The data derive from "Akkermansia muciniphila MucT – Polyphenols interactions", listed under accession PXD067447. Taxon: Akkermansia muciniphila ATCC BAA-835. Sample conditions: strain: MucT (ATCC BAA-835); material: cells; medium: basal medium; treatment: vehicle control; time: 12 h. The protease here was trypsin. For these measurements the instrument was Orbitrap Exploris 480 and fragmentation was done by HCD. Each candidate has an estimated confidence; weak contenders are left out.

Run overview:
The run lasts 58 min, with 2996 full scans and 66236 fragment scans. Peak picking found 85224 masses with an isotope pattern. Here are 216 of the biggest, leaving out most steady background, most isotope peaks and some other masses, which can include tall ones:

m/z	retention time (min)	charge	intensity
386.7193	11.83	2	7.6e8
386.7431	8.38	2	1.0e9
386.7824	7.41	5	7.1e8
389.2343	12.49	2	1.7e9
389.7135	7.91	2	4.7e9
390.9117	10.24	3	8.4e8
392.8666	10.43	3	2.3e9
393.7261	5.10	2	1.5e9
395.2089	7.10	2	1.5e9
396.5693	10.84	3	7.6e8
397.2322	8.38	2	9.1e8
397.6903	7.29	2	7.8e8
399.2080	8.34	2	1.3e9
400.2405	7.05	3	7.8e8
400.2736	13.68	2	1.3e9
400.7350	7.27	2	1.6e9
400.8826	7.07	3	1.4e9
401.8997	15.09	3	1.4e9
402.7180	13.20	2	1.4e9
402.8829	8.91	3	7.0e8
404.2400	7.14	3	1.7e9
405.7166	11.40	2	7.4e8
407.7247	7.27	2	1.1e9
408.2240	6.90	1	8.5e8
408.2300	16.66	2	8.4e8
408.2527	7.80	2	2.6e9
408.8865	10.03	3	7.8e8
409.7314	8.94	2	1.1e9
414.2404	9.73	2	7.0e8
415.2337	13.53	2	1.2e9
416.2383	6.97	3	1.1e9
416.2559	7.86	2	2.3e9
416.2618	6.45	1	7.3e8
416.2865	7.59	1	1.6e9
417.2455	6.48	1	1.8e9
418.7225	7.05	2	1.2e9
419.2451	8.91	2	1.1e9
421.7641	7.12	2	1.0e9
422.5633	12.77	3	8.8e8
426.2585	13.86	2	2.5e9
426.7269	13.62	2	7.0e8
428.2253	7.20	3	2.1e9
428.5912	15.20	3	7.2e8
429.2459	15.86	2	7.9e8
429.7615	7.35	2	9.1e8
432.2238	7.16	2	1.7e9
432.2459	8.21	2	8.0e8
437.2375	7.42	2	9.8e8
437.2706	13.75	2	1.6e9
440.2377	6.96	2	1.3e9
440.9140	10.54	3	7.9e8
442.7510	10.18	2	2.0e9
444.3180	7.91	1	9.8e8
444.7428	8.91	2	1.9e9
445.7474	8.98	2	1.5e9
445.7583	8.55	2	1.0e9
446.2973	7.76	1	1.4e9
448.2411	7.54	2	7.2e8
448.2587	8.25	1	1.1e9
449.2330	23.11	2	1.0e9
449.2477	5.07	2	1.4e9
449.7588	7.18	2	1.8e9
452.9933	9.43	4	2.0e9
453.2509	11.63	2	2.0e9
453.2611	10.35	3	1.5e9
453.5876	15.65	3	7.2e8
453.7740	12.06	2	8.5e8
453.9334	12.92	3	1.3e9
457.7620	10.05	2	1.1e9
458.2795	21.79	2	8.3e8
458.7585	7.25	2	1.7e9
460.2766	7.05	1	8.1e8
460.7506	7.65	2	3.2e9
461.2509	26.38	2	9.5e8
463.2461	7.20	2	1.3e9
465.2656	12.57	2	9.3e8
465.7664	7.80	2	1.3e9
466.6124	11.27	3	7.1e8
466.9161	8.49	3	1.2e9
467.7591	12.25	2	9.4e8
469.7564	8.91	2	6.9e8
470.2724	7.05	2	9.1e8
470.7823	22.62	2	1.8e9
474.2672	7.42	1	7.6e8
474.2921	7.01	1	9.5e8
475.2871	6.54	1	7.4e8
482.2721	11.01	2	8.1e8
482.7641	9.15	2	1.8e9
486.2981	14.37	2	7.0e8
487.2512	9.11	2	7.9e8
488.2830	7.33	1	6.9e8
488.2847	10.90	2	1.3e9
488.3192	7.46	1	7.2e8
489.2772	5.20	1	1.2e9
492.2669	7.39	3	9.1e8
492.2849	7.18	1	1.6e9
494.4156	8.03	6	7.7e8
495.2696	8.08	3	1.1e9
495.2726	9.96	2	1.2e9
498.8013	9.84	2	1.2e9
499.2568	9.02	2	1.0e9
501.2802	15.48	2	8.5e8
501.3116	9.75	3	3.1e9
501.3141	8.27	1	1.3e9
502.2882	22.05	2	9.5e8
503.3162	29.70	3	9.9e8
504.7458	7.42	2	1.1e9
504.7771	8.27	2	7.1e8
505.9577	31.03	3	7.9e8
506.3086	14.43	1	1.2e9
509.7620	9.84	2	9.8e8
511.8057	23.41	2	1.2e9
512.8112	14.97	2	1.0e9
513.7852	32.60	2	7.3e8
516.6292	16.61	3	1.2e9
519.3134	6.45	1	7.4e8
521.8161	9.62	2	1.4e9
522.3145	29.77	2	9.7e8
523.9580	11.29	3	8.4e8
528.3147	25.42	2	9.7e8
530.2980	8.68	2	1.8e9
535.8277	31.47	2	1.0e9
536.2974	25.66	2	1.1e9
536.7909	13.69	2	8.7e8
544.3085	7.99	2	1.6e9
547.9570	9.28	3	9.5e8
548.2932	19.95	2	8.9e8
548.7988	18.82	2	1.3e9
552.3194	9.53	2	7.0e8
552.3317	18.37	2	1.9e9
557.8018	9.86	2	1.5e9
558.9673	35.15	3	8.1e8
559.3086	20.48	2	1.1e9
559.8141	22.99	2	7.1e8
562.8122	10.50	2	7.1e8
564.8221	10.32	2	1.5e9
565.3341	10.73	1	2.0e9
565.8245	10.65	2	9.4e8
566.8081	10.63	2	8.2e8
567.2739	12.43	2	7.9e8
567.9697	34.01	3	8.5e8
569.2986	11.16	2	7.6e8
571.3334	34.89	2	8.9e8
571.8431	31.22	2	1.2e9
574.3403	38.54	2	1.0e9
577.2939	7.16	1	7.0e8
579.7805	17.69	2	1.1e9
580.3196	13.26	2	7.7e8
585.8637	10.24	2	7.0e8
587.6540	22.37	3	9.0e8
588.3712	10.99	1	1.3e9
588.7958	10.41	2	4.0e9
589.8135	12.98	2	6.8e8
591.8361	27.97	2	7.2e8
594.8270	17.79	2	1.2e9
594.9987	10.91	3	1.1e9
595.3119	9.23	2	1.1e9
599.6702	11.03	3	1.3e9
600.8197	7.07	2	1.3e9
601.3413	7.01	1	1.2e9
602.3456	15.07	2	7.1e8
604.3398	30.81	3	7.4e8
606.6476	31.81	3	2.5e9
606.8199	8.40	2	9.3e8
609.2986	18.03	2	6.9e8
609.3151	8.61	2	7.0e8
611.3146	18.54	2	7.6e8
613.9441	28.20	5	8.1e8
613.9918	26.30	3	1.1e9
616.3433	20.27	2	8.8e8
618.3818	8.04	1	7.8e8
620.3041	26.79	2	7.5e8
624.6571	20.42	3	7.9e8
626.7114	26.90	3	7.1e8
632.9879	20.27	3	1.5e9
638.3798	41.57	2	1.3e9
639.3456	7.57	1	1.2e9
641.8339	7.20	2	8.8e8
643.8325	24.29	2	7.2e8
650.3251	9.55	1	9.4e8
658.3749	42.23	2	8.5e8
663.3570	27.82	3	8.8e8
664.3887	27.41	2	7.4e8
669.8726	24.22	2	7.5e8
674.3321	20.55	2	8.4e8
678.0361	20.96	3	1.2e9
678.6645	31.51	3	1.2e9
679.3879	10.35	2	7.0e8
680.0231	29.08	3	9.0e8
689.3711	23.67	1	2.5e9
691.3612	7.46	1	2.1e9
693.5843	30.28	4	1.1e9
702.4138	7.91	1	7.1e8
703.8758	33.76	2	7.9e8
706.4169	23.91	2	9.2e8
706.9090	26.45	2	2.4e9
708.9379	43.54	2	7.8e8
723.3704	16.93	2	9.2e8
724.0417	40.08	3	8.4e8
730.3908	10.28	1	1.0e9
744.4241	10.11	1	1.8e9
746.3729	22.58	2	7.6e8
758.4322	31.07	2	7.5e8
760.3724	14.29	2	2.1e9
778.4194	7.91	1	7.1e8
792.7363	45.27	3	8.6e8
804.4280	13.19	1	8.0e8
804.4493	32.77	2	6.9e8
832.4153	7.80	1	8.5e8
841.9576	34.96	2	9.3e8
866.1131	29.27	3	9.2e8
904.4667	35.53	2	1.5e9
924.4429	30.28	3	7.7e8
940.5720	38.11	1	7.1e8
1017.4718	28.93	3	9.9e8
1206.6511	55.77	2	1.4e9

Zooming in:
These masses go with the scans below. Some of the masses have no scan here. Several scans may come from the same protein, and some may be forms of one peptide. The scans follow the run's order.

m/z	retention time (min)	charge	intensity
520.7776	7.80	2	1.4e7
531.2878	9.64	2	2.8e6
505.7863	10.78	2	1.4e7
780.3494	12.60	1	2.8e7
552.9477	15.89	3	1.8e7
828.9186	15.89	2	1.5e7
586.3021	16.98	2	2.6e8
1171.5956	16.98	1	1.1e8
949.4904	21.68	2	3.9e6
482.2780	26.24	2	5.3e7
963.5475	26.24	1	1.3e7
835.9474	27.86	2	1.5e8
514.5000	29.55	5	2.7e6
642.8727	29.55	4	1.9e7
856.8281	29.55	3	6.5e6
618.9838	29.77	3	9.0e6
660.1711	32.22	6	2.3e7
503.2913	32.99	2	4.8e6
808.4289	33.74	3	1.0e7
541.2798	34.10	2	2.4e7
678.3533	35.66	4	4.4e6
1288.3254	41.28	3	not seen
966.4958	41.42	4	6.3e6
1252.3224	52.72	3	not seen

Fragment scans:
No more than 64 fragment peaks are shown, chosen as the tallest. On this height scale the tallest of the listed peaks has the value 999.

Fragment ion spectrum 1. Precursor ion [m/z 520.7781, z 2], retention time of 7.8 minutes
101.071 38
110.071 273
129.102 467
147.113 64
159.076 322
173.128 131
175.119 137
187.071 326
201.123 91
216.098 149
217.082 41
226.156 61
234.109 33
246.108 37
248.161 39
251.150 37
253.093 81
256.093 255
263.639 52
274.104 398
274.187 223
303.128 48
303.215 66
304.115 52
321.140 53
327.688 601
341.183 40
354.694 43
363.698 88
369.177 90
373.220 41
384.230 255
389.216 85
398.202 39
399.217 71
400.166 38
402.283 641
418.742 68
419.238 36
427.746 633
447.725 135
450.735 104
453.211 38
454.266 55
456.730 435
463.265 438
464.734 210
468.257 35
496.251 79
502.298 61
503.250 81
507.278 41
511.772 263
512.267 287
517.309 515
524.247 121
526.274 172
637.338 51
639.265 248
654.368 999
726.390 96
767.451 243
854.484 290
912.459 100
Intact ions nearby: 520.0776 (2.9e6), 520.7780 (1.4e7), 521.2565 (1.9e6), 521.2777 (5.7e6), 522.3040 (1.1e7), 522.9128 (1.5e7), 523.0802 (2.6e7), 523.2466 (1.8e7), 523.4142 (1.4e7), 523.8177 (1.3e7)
Interpreted peaks:
147.11,y1 +K
303.22,y2 +R
402.28,y3 +V
517.31,y4 +D
654.37,y5 +H
327.69,y5^2
767.45,y6 +L
384.23,y6^2
854.48,y7 +S
427.75,y7^2
463.27,y8^2 +A
187.07,b2 +DA
274.10,b3 +S
524.25,b5 +LH
447.73,b8^2 +DVR
129.10,y1-H2O
637.34,y5-NH3
418.74,y7-H2O^2
256.09,b3-H2O
369.18,b4-H2O
159.08,a2
246.11,a3
496.25,a5
511.77,p-H2O^2
512.27,p-NH3^2
173.13,int SL-CO
201.12,int SL
251.15,int LH
253.09,int HD
453.21,int SLHD
110.07,imm(H)
Call: DASLHDVRK, 99%
Source protein: ABC transporter related (Amuc_0156, B2ULV6)

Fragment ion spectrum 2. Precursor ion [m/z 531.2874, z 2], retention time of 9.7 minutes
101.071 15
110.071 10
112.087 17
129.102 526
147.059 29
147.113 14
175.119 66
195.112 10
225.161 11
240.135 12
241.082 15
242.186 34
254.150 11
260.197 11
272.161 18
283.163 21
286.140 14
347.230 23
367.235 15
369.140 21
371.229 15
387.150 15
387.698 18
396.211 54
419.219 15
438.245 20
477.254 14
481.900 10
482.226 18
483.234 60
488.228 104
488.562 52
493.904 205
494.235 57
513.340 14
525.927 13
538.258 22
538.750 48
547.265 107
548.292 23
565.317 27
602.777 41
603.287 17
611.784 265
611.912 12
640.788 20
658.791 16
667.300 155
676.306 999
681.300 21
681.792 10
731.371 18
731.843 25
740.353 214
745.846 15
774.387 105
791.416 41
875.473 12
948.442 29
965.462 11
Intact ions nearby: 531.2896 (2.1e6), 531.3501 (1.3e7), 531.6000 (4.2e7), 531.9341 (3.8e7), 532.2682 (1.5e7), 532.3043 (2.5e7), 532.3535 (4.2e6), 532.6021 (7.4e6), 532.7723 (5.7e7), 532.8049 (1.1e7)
Interpreted peaks: none
Call: not identified

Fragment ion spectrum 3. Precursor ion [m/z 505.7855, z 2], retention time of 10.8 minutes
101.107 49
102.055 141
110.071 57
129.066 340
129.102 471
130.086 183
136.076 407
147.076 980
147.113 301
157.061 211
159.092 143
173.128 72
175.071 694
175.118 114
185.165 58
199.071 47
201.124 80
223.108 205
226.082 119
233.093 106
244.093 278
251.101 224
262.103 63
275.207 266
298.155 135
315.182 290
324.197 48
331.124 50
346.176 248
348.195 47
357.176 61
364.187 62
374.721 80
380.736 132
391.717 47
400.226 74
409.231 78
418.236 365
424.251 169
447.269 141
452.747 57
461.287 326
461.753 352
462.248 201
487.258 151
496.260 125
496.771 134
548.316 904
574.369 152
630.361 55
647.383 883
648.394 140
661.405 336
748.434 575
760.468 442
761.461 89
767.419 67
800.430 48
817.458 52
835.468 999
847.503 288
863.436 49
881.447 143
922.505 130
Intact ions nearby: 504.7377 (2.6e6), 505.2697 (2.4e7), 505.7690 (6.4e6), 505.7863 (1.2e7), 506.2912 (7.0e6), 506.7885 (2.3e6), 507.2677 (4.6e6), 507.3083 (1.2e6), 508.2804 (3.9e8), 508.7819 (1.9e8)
Interpreted peaks:
175.12,y1 +R
447.27,y4 +SGK
548.32,y5 +T
647.38,y6 +V
324.20,y6^2
760.47,y7 +I
380.74,y7^2
847.50,y8 +S
424.25,y8^2
251.10,b2 +YS
364.19,b3 +I
630.36,y6-NH3
233.09,b2-H2O
346.18,b3-H2O
223.11,a2
496.77,p-H2O^2
101.11,imm(K)
136.08,imm(Y)
Call: YSIVTSGKR, 99%
Source protein: Biotin synthase (bioB, B2UNW0)
Looks chimeric with: SSSSSIWKK, charge 2, m/z 505.27; its peaks: y1 147.11, b2 175.07, b3 262.10, y2 275.21, y3 461.29, y4 574.37, y5 661.41, y6 748.43, y7 835.47, y8 922.51

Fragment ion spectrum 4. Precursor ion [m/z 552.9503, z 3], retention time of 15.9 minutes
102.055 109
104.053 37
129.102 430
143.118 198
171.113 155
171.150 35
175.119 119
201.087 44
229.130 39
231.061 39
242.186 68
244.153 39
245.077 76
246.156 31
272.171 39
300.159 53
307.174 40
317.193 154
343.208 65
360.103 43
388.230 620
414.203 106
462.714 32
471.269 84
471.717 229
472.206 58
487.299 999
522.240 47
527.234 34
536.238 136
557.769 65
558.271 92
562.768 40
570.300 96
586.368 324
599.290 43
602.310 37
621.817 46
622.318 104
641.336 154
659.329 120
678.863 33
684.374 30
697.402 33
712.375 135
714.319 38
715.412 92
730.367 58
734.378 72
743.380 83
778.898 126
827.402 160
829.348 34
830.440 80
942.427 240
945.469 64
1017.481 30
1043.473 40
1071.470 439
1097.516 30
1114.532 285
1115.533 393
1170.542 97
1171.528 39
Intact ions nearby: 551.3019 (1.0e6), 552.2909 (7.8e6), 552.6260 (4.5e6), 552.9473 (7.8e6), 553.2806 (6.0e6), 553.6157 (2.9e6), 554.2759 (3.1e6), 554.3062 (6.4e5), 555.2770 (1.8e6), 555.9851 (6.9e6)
Interpreted peaks:
175.12,y1 +R
246.16,y2 +A
317.19,y3 +A
388.23,y4 +A
487.30,y5 +V
244.15,y5^2
586.37,y6 +V
715.41,y7 +E
830.44,y8 +D
945.47,y9 +D
171.11,b2 +LG
570.30,b5 +RQD
641.34,b6 +A
712.38,b7 +A
827.40,b8 +D
414.20,b8^2
942.43,b9 +D
471.72,b9^2
1071.47,b10 +E
536.24,b10^2
1170.54,b11 +V
229.13,y2-NH3
697.40,y7-H2O
462.71,b9-H2O^2
527.23,b10-H2O^2
143.12,a2
684.37,a7
1043.47,a10
231.06,int DD
245.08,int DE
360.10,int DDE
102.06,imm(E)
Call: LGRQDAADDEVVAAAR, 99%
Source protein: ABC transporter related (Amuc_0156, B2ULV6)
Looks chimeric with: VAELKPGTEAGMQAPR, charge 3, m/z 552.29; its peaks: y2 272.17, y3 343.21, y4 471.27, y5 602.31, y6 659.33, y7 730.37, y10 1017.48, y11 1114.53

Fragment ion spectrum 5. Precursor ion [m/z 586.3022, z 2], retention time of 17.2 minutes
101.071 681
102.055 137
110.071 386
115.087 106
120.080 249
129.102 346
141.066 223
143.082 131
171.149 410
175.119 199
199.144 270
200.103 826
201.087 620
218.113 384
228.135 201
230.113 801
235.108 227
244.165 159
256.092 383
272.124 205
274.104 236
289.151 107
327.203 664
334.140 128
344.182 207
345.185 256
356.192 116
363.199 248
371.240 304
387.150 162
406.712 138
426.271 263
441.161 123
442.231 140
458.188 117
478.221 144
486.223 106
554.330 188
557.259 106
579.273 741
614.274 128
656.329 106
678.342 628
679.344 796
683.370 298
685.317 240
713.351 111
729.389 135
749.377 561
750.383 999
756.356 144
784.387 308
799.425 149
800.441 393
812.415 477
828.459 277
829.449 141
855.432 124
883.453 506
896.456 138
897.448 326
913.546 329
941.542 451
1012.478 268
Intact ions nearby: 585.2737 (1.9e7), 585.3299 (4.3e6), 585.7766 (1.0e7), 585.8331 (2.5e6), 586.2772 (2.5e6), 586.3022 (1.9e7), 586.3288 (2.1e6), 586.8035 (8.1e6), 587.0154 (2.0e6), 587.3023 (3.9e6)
Interpreted peaks:
218.11,y2 +QA
289.15,y3 +A
199.14,b2 +VV
327.20,b3 +Q
426.27,b4 +V
554.33,b5 +Q
683.37,b6 +E
812.42,b7 +E
883.45,b8 +A
200.10,y2-H2O
201.09,y2-NH3
272.12,y3-NH3
171.15,a2
356.19,int QVQ
387.15,int QEE
458.19,int QEEA
486.22,int VQEE
101.07,imm(Q)
102.06,imm(E)
Call: VVQVQEEAAQA, 99%
Source protein: Uncharacterized protein (Amuc_0362, B2UMZ5)

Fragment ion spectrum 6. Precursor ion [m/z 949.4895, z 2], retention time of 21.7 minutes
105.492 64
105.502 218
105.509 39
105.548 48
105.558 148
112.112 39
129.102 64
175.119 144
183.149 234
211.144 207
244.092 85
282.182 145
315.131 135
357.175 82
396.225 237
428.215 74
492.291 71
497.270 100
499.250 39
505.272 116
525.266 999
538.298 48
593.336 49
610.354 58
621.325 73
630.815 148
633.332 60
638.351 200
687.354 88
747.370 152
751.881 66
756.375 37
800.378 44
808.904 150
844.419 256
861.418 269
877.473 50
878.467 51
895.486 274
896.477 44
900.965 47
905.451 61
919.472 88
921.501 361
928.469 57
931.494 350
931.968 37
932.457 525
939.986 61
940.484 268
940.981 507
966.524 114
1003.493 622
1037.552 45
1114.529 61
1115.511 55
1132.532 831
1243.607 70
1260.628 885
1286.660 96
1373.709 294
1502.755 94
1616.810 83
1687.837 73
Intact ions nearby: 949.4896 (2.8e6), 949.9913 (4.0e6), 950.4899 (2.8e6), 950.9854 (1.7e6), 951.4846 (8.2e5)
Interpreted peaks: none
Call: no peptide assigned

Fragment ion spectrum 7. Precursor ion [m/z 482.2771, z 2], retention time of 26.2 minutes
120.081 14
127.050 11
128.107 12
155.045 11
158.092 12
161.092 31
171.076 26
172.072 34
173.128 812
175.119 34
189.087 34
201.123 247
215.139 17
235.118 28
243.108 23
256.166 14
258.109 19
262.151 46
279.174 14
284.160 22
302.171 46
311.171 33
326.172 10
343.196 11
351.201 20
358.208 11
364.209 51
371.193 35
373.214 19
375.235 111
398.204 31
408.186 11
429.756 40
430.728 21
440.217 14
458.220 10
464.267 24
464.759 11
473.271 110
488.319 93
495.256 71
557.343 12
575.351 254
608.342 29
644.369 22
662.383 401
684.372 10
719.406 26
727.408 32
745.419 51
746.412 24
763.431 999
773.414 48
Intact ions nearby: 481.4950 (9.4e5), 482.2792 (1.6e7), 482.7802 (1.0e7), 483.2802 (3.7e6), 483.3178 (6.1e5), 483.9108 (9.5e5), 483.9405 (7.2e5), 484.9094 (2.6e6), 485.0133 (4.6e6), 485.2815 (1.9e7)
Interpreted peaks:
175.12,y1 +R
262.15,y2 +S
375.24,y3 +L
488.32,y4 +L
575.35,y5 +S
662.38,y6 +S
763.43,y7 +T
201.12,b2 +SL
302.17,b3 +T
158.09,y1-NH3
358.21,y3-NH3
557.34,y5-H2O
279.17,y5-H2O^2
644.37,y6-H2O
745.42,y7-H2O
373.21,y7-H2O^2
429.76,y8-H2O^2
284.16,b3-H2O
371.19,b4-H2O
458.22,b5-H2O
173.13,a2
473.27,p-H2O^2
161.09,int TS-CO
171.08,int TS-H2O
189.09,int TS
215.14,int LT
Call: SLTSSLLSR, 99%
Source protein: Biotin synthase (bioB, B2UNW0)

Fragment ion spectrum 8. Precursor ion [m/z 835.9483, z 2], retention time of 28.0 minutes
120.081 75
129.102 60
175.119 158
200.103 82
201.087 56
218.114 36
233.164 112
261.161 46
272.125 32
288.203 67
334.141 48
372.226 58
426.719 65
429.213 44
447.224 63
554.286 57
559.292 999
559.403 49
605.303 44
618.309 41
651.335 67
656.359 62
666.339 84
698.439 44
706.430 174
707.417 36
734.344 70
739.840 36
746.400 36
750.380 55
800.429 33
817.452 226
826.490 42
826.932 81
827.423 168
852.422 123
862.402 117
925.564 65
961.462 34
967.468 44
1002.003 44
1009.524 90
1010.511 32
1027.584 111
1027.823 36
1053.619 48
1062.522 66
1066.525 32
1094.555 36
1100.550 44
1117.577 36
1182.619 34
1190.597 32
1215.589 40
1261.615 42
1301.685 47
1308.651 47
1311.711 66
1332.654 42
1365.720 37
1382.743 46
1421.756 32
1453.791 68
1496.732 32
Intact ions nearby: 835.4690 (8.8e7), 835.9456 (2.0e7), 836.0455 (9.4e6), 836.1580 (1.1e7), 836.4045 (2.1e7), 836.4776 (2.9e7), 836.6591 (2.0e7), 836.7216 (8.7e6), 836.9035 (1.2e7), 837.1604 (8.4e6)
Relative to scan 5, the neutral mass is about 499.29 Da heavier. Recurring here: scan 5's y2. Moved by the same mass: that scan's b2 to 698.44 (b6 here), b3 to 826.49 (b7 here), b4 to 925.56 (b8 here), b5 to 1053.62 (b9 here), b7 to 1311.71 (b11 here).
Interpreted peaks:
218.11,y2 +QA
698.44,b6
826.49,b7 +Q
925.56,b8 +V
1053.62,b9 +Q
1311.71,b11 +EE
656.36,b11^2
1382.74,b12 +A
1453.79,b13 +A
200.10,y2-H2O
201.09,y2-NH3
272.13,y3-NH3
1365.72,b12-NH3
826.93,p-H2O^2
827.42,p-NH3^2
120.08,imm(F)
Call: VPFRVVQVQEEAAQA, 99%
Source protein: Uncharacterized protein (Amuc_0362, B2UMZ5)
Looks chimeric with: LFADYYKTHEAQAEVDKAAQTVQETNNTR, charge 4, m/z 836.15; its peaks: y1 175.12, b2 261.16, b4 447.22, y5 605.30, y6 734.34, y7 862.40, y9 1062.52, y11 1261.62, y12 1332.65

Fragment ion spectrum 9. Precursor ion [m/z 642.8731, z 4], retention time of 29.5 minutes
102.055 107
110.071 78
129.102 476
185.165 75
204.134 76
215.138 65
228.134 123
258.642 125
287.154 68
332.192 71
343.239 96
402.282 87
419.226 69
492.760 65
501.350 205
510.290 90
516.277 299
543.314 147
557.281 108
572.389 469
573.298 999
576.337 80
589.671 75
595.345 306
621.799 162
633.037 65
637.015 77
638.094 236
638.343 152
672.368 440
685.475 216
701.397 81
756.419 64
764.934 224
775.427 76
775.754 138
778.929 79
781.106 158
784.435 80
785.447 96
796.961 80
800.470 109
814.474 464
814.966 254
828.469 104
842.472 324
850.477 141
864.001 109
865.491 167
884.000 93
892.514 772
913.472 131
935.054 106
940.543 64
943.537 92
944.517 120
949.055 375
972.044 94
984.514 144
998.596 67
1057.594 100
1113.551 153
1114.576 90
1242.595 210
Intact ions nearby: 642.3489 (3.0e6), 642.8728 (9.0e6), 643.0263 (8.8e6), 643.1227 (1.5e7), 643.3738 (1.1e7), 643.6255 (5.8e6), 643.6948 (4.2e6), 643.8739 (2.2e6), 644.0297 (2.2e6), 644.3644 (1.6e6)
Interpreted peaks:
204.13,y2 +GK
332.19,y4 +GA
419.23,y5 +S
516.28,y6 +P
258.64,y6^2
573.30,y7 +G
287.15,y7^2
672.37,y8 +V
785.45,y9 +L
842.47,y10 +G
796.96,y17^2
865.49,y18^2 +H
972.04,y20^2 +NV
781.11,y24^3
764.93,b14^2
510.29,b14^3
814.47,b15^2 +V
543.31,b15^3
864.00,b16^2 +V
576.34,b16^3
892.51,b17^2 +G
595.35,b17^3
949.06,b18^2 +L
633.04,b18^3
998.60,b19^2 +V
129.10,y1-H2O
756.42,b14-NH3^2
884.00,b17-NH3^2
940.54,b18-NH3^2
228.13,int IN
102.06,imm(E)
110.07,imm(H)
Call: KVLDGINVHIRPGEVVGLVGPSGAGK, 99%
Source protein: ABC transporter related (Amuc_0156, B2ULV6)

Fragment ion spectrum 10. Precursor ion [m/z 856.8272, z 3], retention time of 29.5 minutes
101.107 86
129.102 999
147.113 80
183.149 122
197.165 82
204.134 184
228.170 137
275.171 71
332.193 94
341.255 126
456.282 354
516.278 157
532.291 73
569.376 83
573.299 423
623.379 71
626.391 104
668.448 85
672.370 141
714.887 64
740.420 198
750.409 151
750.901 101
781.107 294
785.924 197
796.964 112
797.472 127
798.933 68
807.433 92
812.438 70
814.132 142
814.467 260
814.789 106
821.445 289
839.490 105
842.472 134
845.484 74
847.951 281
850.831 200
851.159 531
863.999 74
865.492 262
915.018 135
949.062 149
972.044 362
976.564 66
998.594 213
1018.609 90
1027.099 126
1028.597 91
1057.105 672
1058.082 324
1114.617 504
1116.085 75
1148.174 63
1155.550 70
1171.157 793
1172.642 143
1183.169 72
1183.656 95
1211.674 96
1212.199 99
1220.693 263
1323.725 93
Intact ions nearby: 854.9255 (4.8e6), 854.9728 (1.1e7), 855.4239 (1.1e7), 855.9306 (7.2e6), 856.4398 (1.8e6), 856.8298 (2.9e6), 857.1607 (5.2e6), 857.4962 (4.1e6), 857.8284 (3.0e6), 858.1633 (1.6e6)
The same neutral mass as scan 9, at another charge and at about the same time. Shared peaks include that scan's y6, y7, y8, y10, y17^2, y18^2, y20^2 and y24^3.
Interpreted peaks:
147.11,y1 +K
204.13,y2 +G
275.17,y3 +A
332.19,y4 +G
516.28,y6 +PS
573.30,y7 +G
672.37,y8 +V
842.47,y10 +GL
1323.73,y15
796.96,y17^2 +IR
865.49,y18^2 +H
915.02,y19^2 +V
972.04,y20^2 +N
1028.60,y21^2 +I
1057.11,y22^2 +G
1114.62,y23^2 +D
1171.16,y24^2 +L
781.11,y24^3
1220.69,y25^2 +V
814.13,y25^3
228.17,b2 +KV
341.26,b3 +L
456.28,b4 +D
626.39,b6 +GI
740.42,b7 +N
839.49,b8 +V
976.56,b9 +H
623.38,b11^2 +IR
814.47,b15^2
864.00,b16^2 +V
949.06,b18^2 +GL
998.59,b19^2 +V
1027.10,b20^2 +G
1183.17,b24^2
1211.67,b25^2 +G
129.10,y1-H2O
101.11,a1
850.83,p-H2O^3
851.16,p-NH3^3
797.47,y17^2 13C
Call: KVLDGINVHIRPGEVVGLVGPSGAGK, 99%
Source protein: ABC transporter related (Amuc_0156, B2ULV6)

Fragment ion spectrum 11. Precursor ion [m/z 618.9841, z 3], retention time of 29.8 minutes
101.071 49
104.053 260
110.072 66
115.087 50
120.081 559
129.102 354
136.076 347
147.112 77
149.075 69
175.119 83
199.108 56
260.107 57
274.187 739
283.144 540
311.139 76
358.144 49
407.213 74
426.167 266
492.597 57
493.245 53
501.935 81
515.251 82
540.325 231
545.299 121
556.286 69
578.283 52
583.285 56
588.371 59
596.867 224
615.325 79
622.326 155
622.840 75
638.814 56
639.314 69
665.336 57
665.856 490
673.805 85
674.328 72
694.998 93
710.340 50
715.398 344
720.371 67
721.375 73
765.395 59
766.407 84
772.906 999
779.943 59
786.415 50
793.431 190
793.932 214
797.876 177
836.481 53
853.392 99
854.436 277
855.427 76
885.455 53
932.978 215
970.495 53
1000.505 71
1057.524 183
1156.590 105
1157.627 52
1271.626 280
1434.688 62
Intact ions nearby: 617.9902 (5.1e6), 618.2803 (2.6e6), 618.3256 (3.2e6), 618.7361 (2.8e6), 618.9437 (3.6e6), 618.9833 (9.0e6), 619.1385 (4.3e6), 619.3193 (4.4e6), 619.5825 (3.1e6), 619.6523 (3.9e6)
Interpreted peaks:
175.12,y1 +R
274.19,y2 +V
545.30,y5 +GVD
665.86,y13^2
715.40,y14^2 +V
772.91,y15^2 +D
854.44,y16^2 +Y
311.14,b2 +FY
426.17,b3 +D
283.14,a2
120.08,imm(F)
136.08,imm(Y)
Call: FYDVSSGALRVDGVDVR, 90%
Source protein: ABC transporter related (Amuc_0156, B2ULV6)

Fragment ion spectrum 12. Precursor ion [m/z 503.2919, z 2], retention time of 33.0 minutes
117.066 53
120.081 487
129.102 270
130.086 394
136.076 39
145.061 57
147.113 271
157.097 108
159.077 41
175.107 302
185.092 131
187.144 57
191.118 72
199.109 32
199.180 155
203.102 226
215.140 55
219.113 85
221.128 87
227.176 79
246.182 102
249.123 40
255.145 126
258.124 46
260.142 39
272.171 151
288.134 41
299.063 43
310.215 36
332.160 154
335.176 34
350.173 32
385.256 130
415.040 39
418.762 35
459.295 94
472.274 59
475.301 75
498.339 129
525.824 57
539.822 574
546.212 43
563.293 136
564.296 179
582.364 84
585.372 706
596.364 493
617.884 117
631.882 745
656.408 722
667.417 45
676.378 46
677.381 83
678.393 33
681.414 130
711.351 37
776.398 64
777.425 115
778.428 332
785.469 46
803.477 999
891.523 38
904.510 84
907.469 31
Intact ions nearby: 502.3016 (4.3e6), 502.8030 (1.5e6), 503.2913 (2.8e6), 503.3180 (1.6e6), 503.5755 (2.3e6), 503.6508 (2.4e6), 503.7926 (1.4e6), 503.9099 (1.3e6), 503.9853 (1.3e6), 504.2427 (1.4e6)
Interpreted peaks:
272.17,y2 +PR
385.26,y3 +L
498.34,y4 +L
585.37,y5 +S
656.41,y6 +A
803.48,y7 +F
203.10,b2 +TT
350.17,b3 +F
255.15,y2-NH3
785.47,y7-H2O
185.09,b2-H2O
332.16,b3-H2O
175.11,a2
159.08,int AS
191.12,int FA-CO
199.18,int LL-CO
219.11,int FA
221.13,int TF-CO
227.18,int LL
249.12,int TF
120.08,imm(F)
Call: TTFASLLPR, 99%
Source protein: ABC transporter related (Amuc_0156, B2ULV6)

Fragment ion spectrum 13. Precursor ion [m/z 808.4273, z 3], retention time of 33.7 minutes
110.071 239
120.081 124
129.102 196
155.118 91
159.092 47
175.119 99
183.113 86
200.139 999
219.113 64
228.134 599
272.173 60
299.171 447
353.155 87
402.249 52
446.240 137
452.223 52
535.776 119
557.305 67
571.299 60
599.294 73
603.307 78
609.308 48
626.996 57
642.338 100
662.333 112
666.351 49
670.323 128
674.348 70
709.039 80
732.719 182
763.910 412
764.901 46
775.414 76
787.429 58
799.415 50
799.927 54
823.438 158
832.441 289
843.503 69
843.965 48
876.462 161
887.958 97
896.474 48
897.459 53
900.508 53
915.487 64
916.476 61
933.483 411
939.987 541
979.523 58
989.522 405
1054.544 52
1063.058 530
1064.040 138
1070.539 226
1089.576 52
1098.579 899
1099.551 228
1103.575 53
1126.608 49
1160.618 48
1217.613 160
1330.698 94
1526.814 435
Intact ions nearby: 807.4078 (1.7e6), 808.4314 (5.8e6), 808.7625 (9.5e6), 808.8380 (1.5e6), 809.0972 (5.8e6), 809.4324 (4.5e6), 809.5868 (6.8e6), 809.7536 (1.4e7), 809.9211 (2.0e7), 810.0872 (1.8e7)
Interpreted peaks:
175.12,y1 +R
402.25,y3 +NI
662.33,y5 +ME
775.41,y6 +I
876.46,y7 +T
933.48,y8 +G
1070.54,y9 +H
535.78,y9^2
1217.61,y10 +F
609.31,y10^2
1330.70,y11 +L
1526.81,y13 +PV
763.91,y13^2
832.44,y14^2 +H
896.47,y15^2 +Q
939.99,y16^2 +S
989.52,y17^2 +V
1063.06,y18^2 +F
709.04,y18^3
1098.58,y19^2 +A
732.72,y19^3
228.13,b2 +NI
299.17,b3 +A
446.24,b4 +F
897.46,b8
823.44,y14-H2O^2
887.96,y15-NH3^2
1054.54,y18-NH3^2
1089.58,y19-H2O^2
200.14,a2
219.11,int AF
353.16,int SQH
452.22,int VSQH
110.07,imm(H)
120.08,imm(F)
Call: NIAFVSQHPVLFHGTIMENIR, 99%
Source protein: ABC transporter related (Amuc_0156, B2ULV6)

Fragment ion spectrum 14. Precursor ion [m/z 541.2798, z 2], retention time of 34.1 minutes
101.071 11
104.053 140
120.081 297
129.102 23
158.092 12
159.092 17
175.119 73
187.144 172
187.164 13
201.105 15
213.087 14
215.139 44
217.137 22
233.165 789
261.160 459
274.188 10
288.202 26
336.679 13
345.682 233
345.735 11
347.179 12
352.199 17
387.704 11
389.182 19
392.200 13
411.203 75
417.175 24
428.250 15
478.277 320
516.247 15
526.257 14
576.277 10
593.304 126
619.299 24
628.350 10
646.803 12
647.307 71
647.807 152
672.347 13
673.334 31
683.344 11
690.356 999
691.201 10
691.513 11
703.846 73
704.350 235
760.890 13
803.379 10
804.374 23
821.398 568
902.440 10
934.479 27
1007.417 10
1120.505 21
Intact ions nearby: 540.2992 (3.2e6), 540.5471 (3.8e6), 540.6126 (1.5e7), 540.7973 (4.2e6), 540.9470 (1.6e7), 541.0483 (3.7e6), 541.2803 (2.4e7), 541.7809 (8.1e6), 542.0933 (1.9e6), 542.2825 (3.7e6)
Interpreted peaks:
175.12,y1 +R
274.19,y2 +V
478.28,y4 +GF
593.30,y5 +D
690.36,y6 +P
345.68,y6^2
821.40,y7 +M
411.20,y7^2
934.48,y8 +I
261.16,b2 +FI
392.20,b3 +M
158.09,y1-NH3
576.28,y5-NH3
672.35,y6-H2O
673.33,y6-NH3
336.68,y6-H2O^2
803.38,y7-H2O
804.37,y7-NH3
233.17,a2
213.09,int PD
417.18,int PDGF
516.25,int PDGFV
104.05,imm(M)
120.08,imm(F)
Call: FIMPDGFVR, 99%
Source protein: Biotin synthase (bioB, B2UNW0)

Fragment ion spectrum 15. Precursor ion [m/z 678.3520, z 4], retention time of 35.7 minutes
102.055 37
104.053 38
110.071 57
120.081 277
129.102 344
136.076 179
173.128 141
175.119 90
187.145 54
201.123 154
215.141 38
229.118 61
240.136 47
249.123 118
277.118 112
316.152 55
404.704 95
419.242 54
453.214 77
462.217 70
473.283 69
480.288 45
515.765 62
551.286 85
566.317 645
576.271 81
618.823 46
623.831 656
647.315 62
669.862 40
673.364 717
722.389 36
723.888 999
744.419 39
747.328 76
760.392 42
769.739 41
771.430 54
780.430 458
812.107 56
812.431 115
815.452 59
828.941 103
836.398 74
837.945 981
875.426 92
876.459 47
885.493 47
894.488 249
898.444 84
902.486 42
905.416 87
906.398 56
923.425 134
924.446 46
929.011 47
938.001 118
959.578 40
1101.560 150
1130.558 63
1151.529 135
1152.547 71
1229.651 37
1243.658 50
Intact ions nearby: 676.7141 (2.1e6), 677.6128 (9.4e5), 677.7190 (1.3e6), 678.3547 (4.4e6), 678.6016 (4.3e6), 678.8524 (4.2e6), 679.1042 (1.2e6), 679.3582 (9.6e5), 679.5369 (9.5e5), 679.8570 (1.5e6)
Interpreted peaks:
175.12,y1 +R
419.24,y3 +PF
473.28,y8^2
566.32,y10^2 +GE
623.83,y11^2 +D
673.36,y12^2 +V
723.89,y13^2 +T
780.43,y14^2 +L
837.95,y15^2 +D
894.49,y16^2 +I
938.00,y17^2 +S
277.12,b2 +FE
836.40,b7
923.43,b8 +S
462.22,b8^2
1151.53,b10 +ID
576.27,b10^2
744.42,y6-NH3
815.45,y7-NH3
771.43,y14-H2O^2
828.94,y15-H2O^2
905.42,b8-H2O
906.40,b8-NH3
453.21,b8-H2O^2
249.12,a2
173.13,int SI-CO
187.15,int LT-CO
201.12,int SI
215.14,int LT
229.12,int ID
316.15,int SID
102.06,imm(E)
120.08,imm(F)
136.08,imm(Y)
Call: FEKPGNYSIDLTVDGELASRVPFR, 99%
Source protein: Uncharacterized protein (Amuc_0362, B2UMZ5)

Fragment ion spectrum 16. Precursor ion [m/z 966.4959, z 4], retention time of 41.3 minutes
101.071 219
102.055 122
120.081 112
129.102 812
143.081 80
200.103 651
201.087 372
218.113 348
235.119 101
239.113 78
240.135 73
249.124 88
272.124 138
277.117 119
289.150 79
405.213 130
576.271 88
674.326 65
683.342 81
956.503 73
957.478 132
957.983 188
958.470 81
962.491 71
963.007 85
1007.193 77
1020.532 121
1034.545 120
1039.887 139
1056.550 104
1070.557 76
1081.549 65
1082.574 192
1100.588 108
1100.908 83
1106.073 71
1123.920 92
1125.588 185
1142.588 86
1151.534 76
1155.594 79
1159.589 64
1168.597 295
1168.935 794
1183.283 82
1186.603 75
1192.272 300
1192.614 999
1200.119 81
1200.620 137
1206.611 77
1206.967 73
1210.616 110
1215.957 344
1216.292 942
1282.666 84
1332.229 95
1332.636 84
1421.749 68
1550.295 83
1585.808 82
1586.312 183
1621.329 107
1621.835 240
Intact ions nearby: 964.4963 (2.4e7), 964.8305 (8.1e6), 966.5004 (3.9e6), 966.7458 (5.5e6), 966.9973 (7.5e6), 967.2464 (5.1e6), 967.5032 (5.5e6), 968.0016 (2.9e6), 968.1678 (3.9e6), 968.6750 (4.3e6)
Relative to scan 15, the neutral mass is about 1152.58 Da heavier. Recurring here: that scan's b2, b10 and b10^2. Moved by the same mass, divided by the ion's charge: scan 15's y10^2 to 1142.59 (y21^2 here), y11^2 to 1200.12 (y22^2 here).
Interpreted peaks:
218.11,y2 +QA
289.15,y3 +A
1142.59,y21^2
1200.12,y22^2 +D
277.12,b2 +FE
405.21,b3 +K
1151.53,b10
576.27,b10^2
683.34,b12^2 +LT
1039.89,b28^3
1082.57,b29^3 +Q
1125.59,b30^3 +E
1168.60,b31^3 +E
1192.27,b32^3 +A
1215.96,b33^3 +A
200.10,y2-H2O
201.09,y2-NH3
272.12,y3-NH3
674.33,b12-H2O^2
1186.60,b22-NH3^2
1550.30,b28-H2O^2
249.12,a2
101.07,imm(Q)
102.06,imm(E)
120.08,imm(F)
1168.94,b31^3 13C
1192.61,b32^3 13C
1200.62,y22^2 13C
1216.29,b33^3 13C
Call: FEKPGNYSIDLTVDGELASRVPFRVVQVQEEAAQA, 90%
Source protein: Uncharacterized protein (Amuc_0362, B2UMZ5)

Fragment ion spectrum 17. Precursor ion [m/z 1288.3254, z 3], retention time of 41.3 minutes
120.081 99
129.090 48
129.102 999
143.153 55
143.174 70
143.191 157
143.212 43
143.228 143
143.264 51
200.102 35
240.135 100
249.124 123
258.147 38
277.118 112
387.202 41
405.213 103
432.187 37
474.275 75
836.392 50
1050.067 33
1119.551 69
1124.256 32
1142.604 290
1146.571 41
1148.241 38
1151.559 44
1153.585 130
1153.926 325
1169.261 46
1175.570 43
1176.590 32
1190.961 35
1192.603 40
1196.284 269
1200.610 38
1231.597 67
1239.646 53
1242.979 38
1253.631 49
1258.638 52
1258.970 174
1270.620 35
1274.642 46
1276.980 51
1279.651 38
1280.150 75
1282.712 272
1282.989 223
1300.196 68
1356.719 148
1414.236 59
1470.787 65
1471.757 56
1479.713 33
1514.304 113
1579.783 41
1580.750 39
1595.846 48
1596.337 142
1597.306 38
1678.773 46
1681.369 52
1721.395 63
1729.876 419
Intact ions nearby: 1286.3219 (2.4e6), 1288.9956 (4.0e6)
Same neutral mass as scan 16, in a different charge state and at about the same time. Shared peaks include that scan's b2, b3, b10 and y21^2.
Interpreted peaks:
1142.60,y21^2
1300.20,y24^2 +TVD
1356.72,y25^2 +L
1414.24,y26^2 +D
1470.79,y27^2 +I
1514.30,y28^2 +S
1595.85,y29^2 +Y
1681.37,y31^2 +GN
1729.88,y32^2 +P
1196.28,y33^3 +K
277.12,b2 +FE
405.21,b3 +K
836.39,b7
1151.56,b10 +SID
1579.78,b14
1146.57,b21^2
200.10,y2-H2O
1153.59,y11-H2O
1721.40,y32-NH3^2
387.20,b3-H2O
249.12,a2
432.19,int PGNY
120.08,imm(F)
1596.34,y29^2 13C
Call: FEKPGNYSIDLTVDGELASRVPFRVVQVQEEAAQA, 90%
Source protein: Uncharacterized protein (Amuc_0362, B2UMZ5)

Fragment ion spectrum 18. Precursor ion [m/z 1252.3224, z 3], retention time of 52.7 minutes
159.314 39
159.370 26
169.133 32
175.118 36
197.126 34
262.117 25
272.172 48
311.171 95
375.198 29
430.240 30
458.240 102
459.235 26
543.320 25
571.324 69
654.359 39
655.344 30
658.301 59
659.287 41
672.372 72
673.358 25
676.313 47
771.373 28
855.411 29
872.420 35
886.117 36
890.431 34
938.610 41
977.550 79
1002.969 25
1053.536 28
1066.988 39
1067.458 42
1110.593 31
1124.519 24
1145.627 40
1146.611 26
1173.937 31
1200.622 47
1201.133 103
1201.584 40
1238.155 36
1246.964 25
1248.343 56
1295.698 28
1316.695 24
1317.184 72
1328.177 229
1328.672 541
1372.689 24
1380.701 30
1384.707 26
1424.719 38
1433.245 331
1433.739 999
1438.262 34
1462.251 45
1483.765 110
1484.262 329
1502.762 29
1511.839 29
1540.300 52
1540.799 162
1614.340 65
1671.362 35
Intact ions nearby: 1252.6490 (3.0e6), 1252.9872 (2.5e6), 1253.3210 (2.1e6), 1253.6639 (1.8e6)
Interpreted peaks:
175.12,y1 +R
1511.84,y13
977.55,y17^2
1200.62,y21^2
1328.18,y24^2 +PGT
1384.71,y25^2 +I
1433.25,y26^2 +P
1483.77,y27^2 +T
1540.30,y28^2 +L
676.31,b6
890.43,b8 +LT
1424.72,y26-NH3^2
658.30,b6-H2O
659.29,b6-NH3
771.37,b7-H2O
872.42,b8-H2O
375.20,int NFL
1201.13,y21^2 13C
1328.67,y24^2 13C
1433.74,y26^2 13C
1484.26,y27^2 13C
1540.80,y28^2 13C
Call: SMPVNFLTPIPGTPYADMTPLGEEEQLRIVALVR, 60%
Source protein: Biotin synthase (bioB, B2UNW0), if the peptide is right

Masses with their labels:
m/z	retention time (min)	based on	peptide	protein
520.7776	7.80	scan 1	DASLHDVRK	ABC transporter related (B2ULV6)
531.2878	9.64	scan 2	unlabelled	-
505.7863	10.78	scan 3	YSIVTSGKR	bioB
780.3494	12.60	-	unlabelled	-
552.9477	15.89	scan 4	LGRQDAADDEVVAAAR	ABC transporter related (B2ULV6)
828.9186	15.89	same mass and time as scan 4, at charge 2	LGRQDAADDEVVAAAR	ABC transporter related (B2ULV6)
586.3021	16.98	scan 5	VVQVQEEAAQA	Uncharacterized protein (B2UMZ5)
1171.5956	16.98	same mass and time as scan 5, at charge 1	VVQVQEEAAQA	Uncharacterized protein (B2UMZ5)
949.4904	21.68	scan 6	unlabelled	-
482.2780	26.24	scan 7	SLTSSLLSR	bioB
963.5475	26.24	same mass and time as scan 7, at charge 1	SLTSSLLSR	bioB
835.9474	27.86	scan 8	VPFRVVQVQEEAAQA	Uncharacterized protein (B2UMZ5)
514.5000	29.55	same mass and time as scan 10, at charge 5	KVLDGINVHIRPGEVVGLVGPSGAGK	ABC transporter related (B2ULV6)
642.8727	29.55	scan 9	KVLDGINVHIRPGEVVGLVGPSGAGK	ABC transporter related (B2ULV6)
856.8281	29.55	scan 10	KVLDGINVHIRPGEVVGLVGPSGAGK	ABC transporter related (B2ULV6)
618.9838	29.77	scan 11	FYDVSSGALRVDGVDVR	ABC transporter related (B2ULV6)
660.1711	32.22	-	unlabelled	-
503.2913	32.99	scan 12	TTFASLLPR	ABC transporter related (B2ULV6)
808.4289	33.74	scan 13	NIAFVSQHPVLFHGTIMENIR	ABC transporter related (B2ULV6)
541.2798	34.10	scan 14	FIMPDGFVR	bioB
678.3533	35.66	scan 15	FEKPGNYSIDLTVDGELASRVPFR	Uncharacterized protein (B2UMZ5)
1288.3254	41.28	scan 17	FEKPGNYSIDLTVDGELASRVPFRVVQVQEEAAQA	Uncharacterized protein (B2UMZ5)
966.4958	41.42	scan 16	FEKPGNYSIDLTVDGELASRVPFRVVQVQEEAAQA	Uncharacterized protein (B2UMZ5)
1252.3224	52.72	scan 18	SMPVNFLTPIPGTPYADMTPLGEEEQLRIVALVR (uncertain)	bioB, if the peptide is right

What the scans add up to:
- Scans 1, 4, 9, 10, 11, 12 and 13: 6 peptides of ABC transporter related (Amuc_0156, B2ULV6). These scans cover residues 371-468 of its 594 residues.
- Scans 3, 7 and 14: 3 peptides of Biotin synthase (bioB, B2UNW0). These scans cover residues 2-10, 105-113 and 260-268 of its 321 residues. Scan 18 may belong here too.
- Scans 5, 8, 15, 16 and 17: 4 peptides of Uncharacterized protein (Amuc_0362, B2UMZ5). These scans cover residues 106-140 of its 140 residues.